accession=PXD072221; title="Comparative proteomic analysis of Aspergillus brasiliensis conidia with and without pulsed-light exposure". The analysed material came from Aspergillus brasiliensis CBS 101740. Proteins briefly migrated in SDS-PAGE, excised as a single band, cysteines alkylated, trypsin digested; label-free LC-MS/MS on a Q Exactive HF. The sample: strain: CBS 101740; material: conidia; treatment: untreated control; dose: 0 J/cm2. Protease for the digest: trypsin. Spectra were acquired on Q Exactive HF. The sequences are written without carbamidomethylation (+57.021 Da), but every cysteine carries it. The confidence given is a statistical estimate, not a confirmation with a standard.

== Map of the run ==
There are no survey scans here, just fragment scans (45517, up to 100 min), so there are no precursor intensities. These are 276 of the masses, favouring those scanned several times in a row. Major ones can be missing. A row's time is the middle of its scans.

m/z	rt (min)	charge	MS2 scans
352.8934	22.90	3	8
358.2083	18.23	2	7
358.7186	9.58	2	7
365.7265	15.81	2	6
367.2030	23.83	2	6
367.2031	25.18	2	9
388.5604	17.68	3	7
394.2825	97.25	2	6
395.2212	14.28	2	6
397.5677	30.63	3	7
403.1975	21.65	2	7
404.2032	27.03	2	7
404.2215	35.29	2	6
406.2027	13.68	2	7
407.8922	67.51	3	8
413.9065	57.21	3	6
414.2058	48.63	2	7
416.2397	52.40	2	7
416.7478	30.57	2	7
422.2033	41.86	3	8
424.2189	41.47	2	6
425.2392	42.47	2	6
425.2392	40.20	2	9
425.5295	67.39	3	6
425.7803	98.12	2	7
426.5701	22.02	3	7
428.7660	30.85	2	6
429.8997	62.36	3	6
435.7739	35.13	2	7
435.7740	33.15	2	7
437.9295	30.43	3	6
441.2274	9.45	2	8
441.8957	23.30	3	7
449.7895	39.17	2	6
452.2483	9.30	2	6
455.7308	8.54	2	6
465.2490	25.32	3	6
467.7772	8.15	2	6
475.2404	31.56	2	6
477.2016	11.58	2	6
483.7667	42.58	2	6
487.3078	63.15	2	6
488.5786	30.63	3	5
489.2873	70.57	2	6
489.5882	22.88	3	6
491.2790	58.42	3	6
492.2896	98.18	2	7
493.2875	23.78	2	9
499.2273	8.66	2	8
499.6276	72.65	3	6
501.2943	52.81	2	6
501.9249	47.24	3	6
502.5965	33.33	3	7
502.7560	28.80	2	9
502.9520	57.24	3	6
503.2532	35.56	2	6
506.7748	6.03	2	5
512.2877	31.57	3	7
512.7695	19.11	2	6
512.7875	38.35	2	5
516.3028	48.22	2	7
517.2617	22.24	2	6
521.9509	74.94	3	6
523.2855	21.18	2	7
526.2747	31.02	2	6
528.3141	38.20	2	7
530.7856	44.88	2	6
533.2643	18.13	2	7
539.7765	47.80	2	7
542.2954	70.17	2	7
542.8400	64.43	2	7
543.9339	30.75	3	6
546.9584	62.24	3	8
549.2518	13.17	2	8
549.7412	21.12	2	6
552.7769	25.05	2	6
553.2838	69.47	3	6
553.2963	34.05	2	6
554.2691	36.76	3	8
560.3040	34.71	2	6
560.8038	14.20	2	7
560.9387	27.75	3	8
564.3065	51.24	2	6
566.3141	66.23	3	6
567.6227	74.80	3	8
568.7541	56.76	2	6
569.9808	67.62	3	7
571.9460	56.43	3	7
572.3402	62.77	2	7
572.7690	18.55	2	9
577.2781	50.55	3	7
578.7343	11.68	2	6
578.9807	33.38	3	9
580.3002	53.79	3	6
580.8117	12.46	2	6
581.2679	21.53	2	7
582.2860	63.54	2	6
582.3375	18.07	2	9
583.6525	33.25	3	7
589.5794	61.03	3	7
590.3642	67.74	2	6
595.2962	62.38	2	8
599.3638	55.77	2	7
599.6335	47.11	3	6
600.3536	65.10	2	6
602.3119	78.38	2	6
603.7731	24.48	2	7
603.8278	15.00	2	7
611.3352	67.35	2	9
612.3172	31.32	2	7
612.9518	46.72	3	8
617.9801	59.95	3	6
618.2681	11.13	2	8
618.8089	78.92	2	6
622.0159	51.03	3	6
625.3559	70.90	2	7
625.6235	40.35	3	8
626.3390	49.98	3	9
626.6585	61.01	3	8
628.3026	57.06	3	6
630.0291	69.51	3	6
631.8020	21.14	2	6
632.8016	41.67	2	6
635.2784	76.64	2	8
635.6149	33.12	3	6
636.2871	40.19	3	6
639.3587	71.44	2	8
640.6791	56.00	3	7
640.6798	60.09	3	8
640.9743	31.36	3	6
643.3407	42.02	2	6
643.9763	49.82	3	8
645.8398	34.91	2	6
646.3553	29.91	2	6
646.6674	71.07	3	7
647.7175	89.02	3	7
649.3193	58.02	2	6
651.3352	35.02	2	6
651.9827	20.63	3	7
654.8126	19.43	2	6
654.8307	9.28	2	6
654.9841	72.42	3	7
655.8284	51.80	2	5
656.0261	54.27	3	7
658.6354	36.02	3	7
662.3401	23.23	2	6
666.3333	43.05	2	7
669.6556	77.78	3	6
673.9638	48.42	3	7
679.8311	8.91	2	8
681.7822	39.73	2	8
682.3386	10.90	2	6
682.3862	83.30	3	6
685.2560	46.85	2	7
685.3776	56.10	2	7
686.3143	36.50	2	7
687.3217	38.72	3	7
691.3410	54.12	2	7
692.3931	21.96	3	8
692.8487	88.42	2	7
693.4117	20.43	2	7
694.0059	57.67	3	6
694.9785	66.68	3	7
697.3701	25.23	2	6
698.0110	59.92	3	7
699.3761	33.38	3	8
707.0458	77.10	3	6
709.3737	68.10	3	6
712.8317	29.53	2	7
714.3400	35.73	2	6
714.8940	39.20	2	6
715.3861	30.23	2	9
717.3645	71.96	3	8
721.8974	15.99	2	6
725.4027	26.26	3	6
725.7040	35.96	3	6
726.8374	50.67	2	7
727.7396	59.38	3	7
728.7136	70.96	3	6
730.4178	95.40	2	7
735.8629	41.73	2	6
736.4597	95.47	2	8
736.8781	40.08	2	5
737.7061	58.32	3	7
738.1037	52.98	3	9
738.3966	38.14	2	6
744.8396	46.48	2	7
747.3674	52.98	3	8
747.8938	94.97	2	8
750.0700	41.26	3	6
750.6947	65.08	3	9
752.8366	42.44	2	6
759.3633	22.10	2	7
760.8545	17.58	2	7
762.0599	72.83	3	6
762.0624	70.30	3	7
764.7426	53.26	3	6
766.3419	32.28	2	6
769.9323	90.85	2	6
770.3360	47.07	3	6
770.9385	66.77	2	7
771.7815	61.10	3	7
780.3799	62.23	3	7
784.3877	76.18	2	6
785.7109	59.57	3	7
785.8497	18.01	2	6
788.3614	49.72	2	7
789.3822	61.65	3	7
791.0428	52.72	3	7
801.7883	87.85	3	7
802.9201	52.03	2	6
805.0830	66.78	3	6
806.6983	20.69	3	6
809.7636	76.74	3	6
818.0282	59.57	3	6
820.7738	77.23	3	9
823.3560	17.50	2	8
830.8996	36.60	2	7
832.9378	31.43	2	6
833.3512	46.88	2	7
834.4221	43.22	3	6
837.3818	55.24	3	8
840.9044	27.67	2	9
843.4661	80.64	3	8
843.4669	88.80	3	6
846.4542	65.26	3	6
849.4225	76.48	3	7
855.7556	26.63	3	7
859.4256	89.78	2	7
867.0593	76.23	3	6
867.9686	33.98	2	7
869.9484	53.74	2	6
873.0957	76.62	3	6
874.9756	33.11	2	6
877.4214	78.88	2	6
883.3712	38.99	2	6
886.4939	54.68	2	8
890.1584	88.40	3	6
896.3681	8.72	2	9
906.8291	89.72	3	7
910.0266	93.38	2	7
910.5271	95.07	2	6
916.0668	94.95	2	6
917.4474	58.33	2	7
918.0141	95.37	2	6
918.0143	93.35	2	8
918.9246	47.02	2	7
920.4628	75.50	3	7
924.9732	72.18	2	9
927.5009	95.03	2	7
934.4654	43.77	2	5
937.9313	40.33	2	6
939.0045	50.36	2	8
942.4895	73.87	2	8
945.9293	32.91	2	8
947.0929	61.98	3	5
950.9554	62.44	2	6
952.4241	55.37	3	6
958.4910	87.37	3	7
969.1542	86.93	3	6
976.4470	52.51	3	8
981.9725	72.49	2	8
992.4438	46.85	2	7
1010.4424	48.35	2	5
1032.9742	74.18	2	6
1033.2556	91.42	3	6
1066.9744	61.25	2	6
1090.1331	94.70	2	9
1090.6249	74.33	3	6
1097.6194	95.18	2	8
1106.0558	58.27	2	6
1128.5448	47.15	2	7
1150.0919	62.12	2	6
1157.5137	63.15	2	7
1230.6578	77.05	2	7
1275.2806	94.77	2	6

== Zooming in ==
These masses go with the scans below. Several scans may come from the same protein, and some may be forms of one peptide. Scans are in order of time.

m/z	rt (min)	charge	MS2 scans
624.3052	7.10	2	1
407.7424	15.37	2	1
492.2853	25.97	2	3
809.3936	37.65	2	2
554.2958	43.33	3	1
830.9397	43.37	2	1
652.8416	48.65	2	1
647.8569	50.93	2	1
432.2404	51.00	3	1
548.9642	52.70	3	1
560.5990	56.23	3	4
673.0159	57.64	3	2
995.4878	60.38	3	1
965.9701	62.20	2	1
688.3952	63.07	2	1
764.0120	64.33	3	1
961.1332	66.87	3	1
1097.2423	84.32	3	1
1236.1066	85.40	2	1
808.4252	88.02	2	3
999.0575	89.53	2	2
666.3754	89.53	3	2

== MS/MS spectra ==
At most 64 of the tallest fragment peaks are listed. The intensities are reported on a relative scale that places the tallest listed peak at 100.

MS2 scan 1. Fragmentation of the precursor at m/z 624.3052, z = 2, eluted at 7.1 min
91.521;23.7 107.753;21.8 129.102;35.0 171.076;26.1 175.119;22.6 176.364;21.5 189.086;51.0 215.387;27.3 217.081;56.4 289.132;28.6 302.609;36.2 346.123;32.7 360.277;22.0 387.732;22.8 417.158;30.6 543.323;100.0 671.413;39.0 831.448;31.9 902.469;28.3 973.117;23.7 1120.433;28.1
Labelled peaks:
175.119	y1
189.086	a2
217.081	b2
289.132	int. CK
346.123	b3
417.158	b4
543.323	y5
671.413	y6
831.448	y7
902.469	y8
Candidate peptides:
1. SEEACKPLGTR: 99%

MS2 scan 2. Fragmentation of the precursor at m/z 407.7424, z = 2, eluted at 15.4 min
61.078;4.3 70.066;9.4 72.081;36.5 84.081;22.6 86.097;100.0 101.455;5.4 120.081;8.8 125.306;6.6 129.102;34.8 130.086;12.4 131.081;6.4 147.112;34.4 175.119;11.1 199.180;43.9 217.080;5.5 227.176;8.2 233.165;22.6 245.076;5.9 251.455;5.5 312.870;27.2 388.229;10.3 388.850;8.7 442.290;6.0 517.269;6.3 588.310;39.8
Labelled peaks:
86.097	L/I immonium
175.119	y1
199.180	a2
227.176	b2
388.229	y4
517.269	y5
588.310	y6
Candidate peptides:
1. ILAEAAAR: 80%

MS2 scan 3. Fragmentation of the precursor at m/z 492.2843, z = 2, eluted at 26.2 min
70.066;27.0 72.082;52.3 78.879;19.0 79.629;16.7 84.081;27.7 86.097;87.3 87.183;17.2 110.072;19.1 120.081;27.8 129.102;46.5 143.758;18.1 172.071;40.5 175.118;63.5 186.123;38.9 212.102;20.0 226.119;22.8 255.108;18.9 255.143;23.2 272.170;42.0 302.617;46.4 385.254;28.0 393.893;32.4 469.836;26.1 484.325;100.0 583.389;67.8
Labelled peaks:
70.066	P immonium
72.082	V immonium
86.097	L/I immonium
172.071	b2
175.118	y1
255.108	b3-H2O
255.143	y2-NH3
272.170	y2
385.254	y3
484.325	y4
583.389	y5
Candidate peptides:
1. GNTQVVLPR: 99%

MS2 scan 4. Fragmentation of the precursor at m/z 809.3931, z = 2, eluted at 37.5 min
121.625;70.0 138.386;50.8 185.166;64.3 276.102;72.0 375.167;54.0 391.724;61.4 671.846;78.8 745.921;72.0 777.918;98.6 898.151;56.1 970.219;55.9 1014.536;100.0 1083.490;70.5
Labelled peaks:
276.102	b2
375.167	b3
671.846	y12^2
1014.536	y9
Candidate peptides:
1. M(ox)QVDNPQETVEAIK: 50%

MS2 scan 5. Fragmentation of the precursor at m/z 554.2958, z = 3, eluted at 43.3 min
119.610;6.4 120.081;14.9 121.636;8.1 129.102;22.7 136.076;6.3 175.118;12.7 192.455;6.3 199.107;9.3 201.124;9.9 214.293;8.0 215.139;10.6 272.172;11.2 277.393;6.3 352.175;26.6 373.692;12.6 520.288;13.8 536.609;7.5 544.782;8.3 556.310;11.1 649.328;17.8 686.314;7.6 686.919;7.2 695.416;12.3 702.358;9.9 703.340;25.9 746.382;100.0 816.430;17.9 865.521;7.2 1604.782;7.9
Labelled peaks:
120.081	F immonium
175.118	y1
199.107	int. TP
272.172	y2
352.175	b6^2
373.692	y6^2
520.288	y4
544.782	y9-NH3^2
556.310	b5
649.328	y5
686.314	b6-NH3
703.340	b6
746.382	y6
816.430	b7
Candidate peptides:
1. KVVDNM(ox)IVPEFTPR: 99%

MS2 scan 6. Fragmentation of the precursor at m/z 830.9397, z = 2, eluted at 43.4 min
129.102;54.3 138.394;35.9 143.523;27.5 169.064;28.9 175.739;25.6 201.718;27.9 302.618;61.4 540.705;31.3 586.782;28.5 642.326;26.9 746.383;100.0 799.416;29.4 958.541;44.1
Labelled peaks:
746.383	y6
799.416	b7-NH3
958.541	y8
Candidate peptides:
1. KVVDNM(ox)IVPEFTPR: 60%

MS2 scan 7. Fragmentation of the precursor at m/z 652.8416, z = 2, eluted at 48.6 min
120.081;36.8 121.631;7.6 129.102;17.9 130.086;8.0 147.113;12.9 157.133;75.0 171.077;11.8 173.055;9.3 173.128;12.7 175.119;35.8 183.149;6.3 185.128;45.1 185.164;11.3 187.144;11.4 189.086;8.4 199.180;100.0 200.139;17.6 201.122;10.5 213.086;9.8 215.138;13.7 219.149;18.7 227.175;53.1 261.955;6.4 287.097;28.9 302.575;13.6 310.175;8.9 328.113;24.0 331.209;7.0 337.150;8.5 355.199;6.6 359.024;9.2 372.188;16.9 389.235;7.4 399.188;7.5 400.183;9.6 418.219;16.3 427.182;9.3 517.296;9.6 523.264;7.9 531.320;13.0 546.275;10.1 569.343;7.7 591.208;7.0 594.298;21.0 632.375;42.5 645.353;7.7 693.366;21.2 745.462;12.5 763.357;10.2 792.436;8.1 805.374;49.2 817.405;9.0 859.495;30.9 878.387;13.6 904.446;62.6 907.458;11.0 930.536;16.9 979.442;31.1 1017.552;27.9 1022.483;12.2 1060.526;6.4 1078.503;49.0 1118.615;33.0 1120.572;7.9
Labelled peaks:
129.102	y1-H2O
130.086	y1-NH3
147.113	y1
199.180	a2
227.175	b2
389.235	y3
517.296	y4
763.357	y6
878.387	y7
979.442	y8
1078.503	y9
Candidate peptides:
1. IIVTDMDQIEK: 99%

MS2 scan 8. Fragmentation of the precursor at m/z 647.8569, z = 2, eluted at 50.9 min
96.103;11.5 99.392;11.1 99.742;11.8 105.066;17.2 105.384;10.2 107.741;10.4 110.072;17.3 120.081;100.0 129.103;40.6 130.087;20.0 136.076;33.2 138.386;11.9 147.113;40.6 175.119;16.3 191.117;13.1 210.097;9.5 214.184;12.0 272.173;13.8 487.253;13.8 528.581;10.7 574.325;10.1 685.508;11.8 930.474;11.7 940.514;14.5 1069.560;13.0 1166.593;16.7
Labelled peaks:
120.081	F immonium
129.103	y1-H2O
130.087	y1-NH3
147.113	y1
487.253	int. PEFL
940.514	y8
1069.560	y9
1166.593	y10
Candidate peptides:
1. KPEFLISDFAK: 90%

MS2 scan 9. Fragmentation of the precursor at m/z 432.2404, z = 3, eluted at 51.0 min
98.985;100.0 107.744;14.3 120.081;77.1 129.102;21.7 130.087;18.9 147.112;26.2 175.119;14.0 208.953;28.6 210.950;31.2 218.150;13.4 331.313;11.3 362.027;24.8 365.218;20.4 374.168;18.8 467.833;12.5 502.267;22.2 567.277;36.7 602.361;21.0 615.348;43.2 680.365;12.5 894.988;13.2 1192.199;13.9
Labelled peaks:
120.081	F immonium
129.102	y1-H2O
130.087	y1-NH3
147.112	y1
218.150	y2
365.218	y3
374.168	int. PEF
502.267	b4
567.277	y5
615.348	b5
680.365	y6
Candidate peptides:
1. KPEFLISDFAK: 99%

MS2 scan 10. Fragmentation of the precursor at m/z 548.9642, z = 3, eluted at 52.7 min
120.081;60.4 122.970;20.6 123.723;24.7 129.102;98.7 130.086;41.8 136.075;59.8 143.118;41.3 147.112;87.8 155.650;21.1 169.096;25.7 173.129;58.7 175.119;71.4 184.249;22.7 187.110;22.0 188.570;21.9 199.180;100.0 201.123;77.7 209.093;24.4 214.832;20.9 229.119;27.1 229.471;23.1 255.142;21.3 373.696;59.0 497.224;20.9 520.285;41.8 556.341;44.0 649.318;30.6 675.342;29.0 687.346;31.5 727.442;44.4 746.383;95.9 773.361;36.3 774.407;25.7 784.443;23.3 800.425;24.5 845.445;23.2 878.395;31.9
Against scan 5, this peptide measures about 15.99 Da lighter. Shared peaks include scan 5's y1, y4, y5, y6 and y6^2. Moved by the same mass: that scan's b6 to 687.346, b7 to 800.425.
Labelled peaks:
120.081	F immonium
175.119	y1
187.110	y3^2
255.142	y2-NH3
373.696	y6^2
520.285	y4
649.318	y5
687.346	b6
746.383	y6
800.425	b7
845.445	y7
Candidate peptides:
1. KVVDNMIVPEFTPR: 99%

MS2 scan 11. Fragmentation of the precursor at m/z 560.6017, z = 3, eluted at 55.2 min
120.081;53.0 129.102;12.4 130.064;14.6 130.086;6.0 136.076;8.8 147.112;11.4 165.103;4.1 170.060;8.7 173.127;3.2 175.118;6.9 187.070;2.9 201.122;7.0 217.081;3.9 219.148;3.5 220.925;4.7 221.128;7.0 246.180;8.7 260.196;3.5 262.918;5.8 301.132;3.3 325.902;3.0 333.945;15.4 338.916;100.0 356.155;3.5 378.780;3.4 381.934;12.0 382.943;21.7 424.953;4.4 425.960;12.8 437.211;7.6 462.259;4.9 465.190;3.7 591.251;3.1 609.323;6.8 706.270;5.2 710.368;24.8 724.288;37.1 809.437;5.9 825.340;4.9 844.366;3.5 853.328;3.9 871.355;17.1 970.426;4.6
Labelled peaks:
120.081	F immonium
129.102	y1-H2O
130.086	y1-NH3
147.112	y1
173.127	int. VT-CO
201.122	int. VT
217.081	int. SE
246.180	y2
437.211	b4
462.259	y4
591.251	b6-H2O
609.323	y5
706.270	b7-H2O
710.368	y6
724.288	b7
809.437	y7
871.355	b8
970.426	b9
Candidate peptides:
1. HGLEDGDFVTFSEVK: 99%

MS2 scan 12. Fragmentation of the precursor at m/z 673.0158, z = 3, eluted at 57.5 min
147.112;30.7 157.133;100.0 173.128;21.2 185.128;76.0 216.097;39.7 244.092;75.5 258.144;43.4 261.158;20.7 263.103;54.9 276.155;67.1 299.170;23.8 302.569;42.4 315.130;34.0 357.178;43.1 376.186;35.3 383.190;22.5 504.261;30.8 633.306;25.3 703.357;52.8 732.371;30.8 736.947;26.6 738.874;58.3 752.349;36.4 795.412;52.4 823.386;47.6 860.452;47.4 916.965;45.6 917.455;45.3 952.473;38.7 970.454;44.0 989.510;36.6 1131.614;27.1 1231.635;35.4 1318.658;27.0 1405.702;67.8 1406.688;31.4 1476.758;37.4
Labelled peaks:
147.112	y1
157.133	a2
185.128	b2
216.097	int. NE-CO
244.092	int. NE
258.144	y2-H2O
276.155	y2
299.170	b3
315.130	int. ANE
357.178	int. NEL
504.261	y4
633.306	y5
703.357	y12^2
732.371	y6
738.874	y13^2
795.412	y14^2
916.965	y16^2
952.473	y17^2
989.510	y8
1231.635	y10
1318.658	y11
1405.702	y12
1476.758	y13
Candidate peptides:
1. IANELASSLEEKVELDEK: 99%

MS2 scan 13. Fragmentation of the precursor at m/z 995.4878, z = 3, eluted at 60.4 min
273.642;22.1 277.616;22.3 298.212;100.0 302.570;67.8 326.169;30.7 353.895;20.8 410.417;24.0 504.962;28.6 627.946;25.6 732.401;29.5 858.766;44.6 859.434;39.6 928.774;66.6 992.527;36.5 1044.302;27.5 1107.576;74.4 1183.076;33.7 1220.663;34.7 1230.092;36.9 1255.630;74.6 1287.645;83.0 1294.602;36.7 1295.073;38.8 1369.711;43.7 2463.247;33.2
Labelled peaks:
732.401	y7
928.774	y24^3
1107.576	y10
1220.663	y11
1230.092	y21^2
1294.602	y22^2
Candidate peptides:
1. LSPVEFEKDDDTNHHIDFITAASNLR: 60%

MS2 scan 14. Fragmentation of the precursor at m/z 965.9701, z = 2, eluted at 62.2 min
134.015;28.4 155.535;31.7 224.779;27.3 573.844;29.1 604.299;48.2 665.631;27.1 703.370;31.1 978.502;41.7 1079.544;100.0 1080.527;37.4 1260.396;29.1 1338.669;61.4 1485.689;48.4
Labelled peaks:
604.299	y6
703.370	y7
978.502	y10
1079.544	y11
1338.669	y14
Candidate peptides:
1. VVSCFSTATGFAVGSVEGR: 90%

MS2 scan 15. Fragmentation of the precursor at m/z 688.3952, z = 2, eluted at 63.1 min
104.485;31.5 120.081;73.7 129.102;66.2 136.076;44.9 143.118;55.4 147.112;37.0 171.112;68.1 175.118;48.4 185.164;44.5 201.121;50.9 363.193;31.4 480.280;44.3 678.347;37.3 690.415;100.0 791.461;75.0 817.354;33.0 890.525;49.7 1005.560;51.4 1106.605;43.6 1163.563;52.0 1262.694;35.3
Labelled peaks:
129.102	y1-H2O
136.076	Y immonium
143.118	a2
147.112	y1
171.112	b2
201.121	int. VT
480.280	y4
690.415	y6
791.461	y7
890.525	y8
1005.560	y9
1106.605	y10
1262.694	y12
Candidate peptides:
1. IGVTDVTPIAYVK: 99%

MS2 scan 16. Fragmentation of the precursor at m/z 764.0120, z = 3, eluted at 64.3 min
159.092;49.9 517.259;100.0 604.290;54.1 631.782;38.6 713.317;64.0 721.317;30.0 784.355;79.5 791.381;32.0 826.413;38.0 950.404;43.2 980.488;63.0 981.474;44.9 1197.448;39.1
Labelled peaks:
159.092	W immonium
517.259	y5
604.290	y6
713.317	b6
784.355	b7
950.404	y8
980.488	b9
1197.448	y10
Candidate peptides:
1. ALFDHEAPVLSCCWSPDGTK: 90%

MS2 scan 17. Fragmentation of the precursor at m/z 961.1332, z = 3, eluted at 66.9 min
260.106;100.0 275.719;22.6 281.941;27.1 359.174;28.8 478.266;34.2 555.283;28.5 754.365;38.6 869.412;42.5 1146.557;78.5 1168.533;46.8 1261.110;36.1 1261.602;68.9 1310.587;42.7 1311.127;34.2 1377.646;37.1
Labelled peaks:
260.106	b2
359.174	b3
754.365	y6
869.412	y7
1146.557	y20^2
1168.533	y10
1261.110	y22^2
1261.602	y22^2 iso1
Candidate peptides:
1. MQVDNPQETVEAIKQGEIDESLYSR isolated at M+2: 80%
2. MQVDN(deam)PQETVEAIKQGEIDESLYSR isolated at M+1: 5%
Either deamidation, or the instrument picked a heavier isotope.

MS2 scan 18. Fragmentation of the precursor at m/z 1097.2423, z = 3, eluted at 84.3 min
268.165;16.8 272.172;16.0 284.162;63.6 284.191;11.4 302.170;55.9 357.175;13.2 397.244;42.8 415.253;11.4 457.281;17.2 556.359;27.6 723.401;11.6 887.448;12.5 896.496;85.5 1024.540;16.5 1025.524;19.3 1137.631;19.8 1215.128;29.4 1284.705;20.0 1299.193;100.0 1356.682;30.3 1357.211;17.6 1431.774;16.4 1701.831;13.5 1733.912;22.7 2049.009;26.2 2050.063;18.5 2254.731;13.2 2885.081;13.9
Labelled peaks:
268.165	int. APV
272.172	y2
284.162	b3-H2O
302.170	b3
397.244	b4-H2O
415.253	b4
457.281	y4
556.359	y5
896.496	y8
1024.540	y9
1137.631	y10
1215.128	y22^2
1284.705	y11
1299.193	y24^2
1356.682	y25^2
1431.774	y12
1733.912	y15
2049.009	y18
Candidate peptides:
1. SLTLYDPAPVAISDLSSQFFLQPQDVGKPR: 99%

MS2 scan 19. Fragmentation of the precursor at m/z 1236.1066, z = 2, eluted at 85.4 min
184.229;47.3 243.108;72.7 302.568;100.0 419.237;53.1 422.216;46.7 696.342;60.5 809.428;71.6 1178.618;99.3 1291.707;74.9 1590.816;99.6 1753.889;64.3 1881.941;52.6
Labelled peaks:
243.108	b2
419.237	y3
696.342	y5
809.428	y6
1178.618	y9
1291.707	y10
1590.816	y13
1753.889	y14
1881.941	y15
Candidate peptides:
1. NQFEAQYNNAIQQLLYNFPR: 90%

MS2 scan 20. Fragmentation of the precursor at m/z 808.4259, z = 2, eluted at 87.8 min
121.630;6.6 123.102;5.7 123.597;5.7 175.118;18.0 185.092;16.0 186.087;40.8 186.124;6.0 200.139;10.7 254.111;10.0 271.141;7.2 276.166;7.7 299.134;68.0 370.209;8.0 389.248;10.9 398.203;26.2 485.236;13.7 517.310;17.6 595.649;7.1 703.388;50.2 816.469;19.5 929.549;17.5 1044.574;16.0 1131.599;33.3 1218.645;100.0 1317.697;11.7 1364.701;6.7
Labelled peaks:
175.118	y1
185.092	b2
186.087	int. AN
271.141	a3
276.166	y2
299.134	b3
370.209	a4
389.248	y3
398.203	b4
485.236	b5
517.310	y4
703.388	y5
816.469	y6
929.549	y7
1044.574	y8
1131.599	y9
1218.645	y10
1317.697	y11
Candidate peptides:
1. (ac)-AANVSSDLIWQLTR: 99%

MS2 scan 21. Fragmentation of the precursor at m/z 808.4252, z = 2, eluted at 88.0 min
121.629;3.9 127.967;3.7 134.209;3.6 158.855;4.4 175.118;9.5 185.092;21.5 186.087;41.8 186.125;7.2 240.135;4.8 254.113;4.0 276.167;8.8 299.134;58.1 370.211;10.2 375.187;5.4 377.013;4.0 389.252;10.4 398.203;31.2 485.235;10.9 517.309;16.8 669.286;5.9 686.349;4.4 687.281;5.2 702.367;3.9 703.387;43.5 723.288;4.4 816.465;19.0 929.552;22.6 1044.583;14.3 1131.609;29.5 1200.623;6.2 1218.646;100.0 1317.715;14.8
The same precursor as scan 20 and at about the same time. Shared peaks include scan 20's y4, y5, y6, y7, y8, y9, y10 and y11.
Labelled peaks:
175.118	y1
185.092	b2
186.087	int. AN
276.167	y2
299.134	b3
389.252	y3
398.203	b4
485.235	b5
517.309	y4
669.286	b7-H2O
703.387	y5
816.465	y6
929.552	y7
1044.583	y8
1131.609	y9
1218.646	y10
1317.715	y11
Candidate peptides:
1. (ac)-AANVSSDLIWQLTR: 99%

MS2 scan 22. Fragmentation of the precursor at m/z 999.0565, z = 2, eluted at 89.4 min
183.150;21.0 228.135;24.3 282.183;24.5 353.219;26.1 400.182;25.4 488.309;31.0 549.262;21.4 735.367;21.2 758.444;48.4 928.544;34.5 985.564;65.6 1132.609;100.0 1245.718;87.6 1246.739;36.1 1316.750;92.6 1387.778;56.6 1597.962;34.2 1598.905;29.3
Labelled peaks:
228.135	int. LN
282.183	int. PLA
353.219	int. PLAA
400.182	b4
488.309	y4
735.367	b8-NH3
758.444	y7
928.544	y9
985.564	y10
1245.718	y12
1316.750	y13
1387.778	y14
1597.962	y16
Candidate peptides:
1. GDLNPLAALFGGIAAQEVLK: 90%

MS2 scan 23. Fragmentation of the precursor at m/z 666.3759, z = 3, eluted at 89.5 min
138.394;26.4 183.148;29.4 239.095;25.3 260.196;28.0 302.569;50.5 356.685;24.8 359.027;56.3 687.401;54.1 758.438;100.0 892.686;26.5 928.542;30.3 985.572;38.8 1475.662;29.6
The same neutral mass as scan 22, at another charge and at about the same time. Recurring here: scan 22's y7, y9 and y10.
Labelled peaks:
260.196	y2
687.401	y6
758.438	y7
928.542	y9
985.572	y10
Candidate peptides:
1. GDLNPLAALFGGIAAQEVLK: 90%

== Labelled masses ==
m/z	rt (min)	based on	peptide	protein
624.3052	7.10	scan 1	SEEACKPLGTR	Glutathione S-transferase omega-like 2 (A0A1L9U5A7)
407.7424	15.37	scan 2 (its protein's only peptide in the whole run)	ILAEAAAR (uncertain)	PRISE-like Rossmann-fold domain-containing protein (A0A1L9UGQ6), if the peptide is right (rests on one peptide)
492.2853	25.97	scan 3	GNTQVVLPR	Glutathione S-transferase omega-like 2 (A0A1L9U5A7)
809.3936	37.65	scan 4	M(ox)QVDNPQETVEAIK (only a guess)	Glutathione S-transferase omega-like 2 (A0A1L9U5A7), if the peptide is right
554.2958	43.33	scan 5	KVVDNM(ox)IVPEFTPR	Glutathione S-transferase omega-like 2 (A0A1L9U5A7)
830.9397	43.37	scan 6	KVVDNM(ox)IVPEFTPR (uncertain)	Glutathione S-transferase omega-like 2 (A0A1L9U5A7), if the peptide is right
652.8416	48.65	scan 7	IIVTDMDQIEK	Glutathione S-transferase omega-like 2 (A0A1L9U5A7)
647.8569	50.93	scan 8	KPEFLISDFAK	Glutathione S-transferase omega-like 2 (A0A1L9U5A7)
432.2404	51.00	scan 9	KPEFLISDFAK	Glutathione S-transferase omega-like 2 (A0A1L9U5A7)
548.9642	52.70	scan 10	KVVDNMIVPEFTPR	Glutathione S-transferase omega-like 2 (A0A1L9U5A7)
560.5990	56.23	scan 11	HGLEDGDFVTFSEVK	Glutathione S-transferase omega-like 2 (A0A1L9U5A7)
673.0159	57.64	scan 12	IANELASSLEEKVELDEK	Glutathione S-transferase omega-like 2 (A0A1L9U5A7)
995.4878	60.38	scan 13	LSPVEFEKDDDTNHHIDFITAASNLR (uncertain)	Glutathione S-transferase omega-like 2 (A0A1L9U5A7), if the peptide is right
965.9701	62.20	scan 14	VVSCFSTATGFAVGSVEGR	WD40 repeat protein poxJ (A0A1L9UQT5)
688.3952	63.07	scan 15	IGVTDVTPIAYVK	Uncharacterized protein (A0A1L9UCU3)
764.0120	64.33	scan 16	ALFDHEAPVLSCCWSPDGTK	WD40 repeat protein poxJ (A0A1L9UQT5)
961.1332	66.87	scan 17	MQVDNPQETVEAIKQGEIDESLYSR isolated at M+2 (uncertain)	Glutathione S-transferase omega-like 2 (A0A1L9U5A7)
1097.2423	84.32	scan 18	SLTLYDPAPVAISDLSSQFFLQPQDVGKPR	Glutathione S-transferase omega-like 2 (A0A1L9U5A7)
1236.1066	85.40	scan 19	NQFEAQYNNAIQQLLYNFPR	Glutathione S-transferase omega-like 2 (A0A1L9U5A7)
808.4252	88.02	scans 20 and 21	(ac)-AANVSSDLIWQLTR	Ribosomal eL28/Mak16 domain-containing protein (A0A1L9UC31)
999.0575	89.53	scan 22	GDLNPLAALFGGIAAQEVLK	Glutathione S-transferase omega-like 2 (A0A1L9U5A7)
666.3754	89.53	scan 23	GDLNPLAALFGGIAAQEVLK	Glutathione S-transferase omega-like 2 (A0A1L9U5A7)

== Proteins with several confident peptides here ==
- Scans 1, 3, 5, 7, 8, 9, 10, 11, 12, 17, 18, 19, 22 and 23: 11 peptides of Glutathione S-transferase omega-like 2 (ASPBRDRAFT_59296, A0A1L9U5A7). These scans cover residues 1-25, 66-95, 209-223, 281-291, 331-348, 359-378, 406-416, 466-476, 573-581, 679-698 and 757-770 of its 1447 residues. Scans 4, 6 and 13 may belong here too.
- Scans 14 and 16: 2 peptides of WD40 repeat protein poxJ (ASPBRDRAFT_121699, A0A1L9UQT5). These scans cover residues 73-92 and 213-231 of its 361 residues.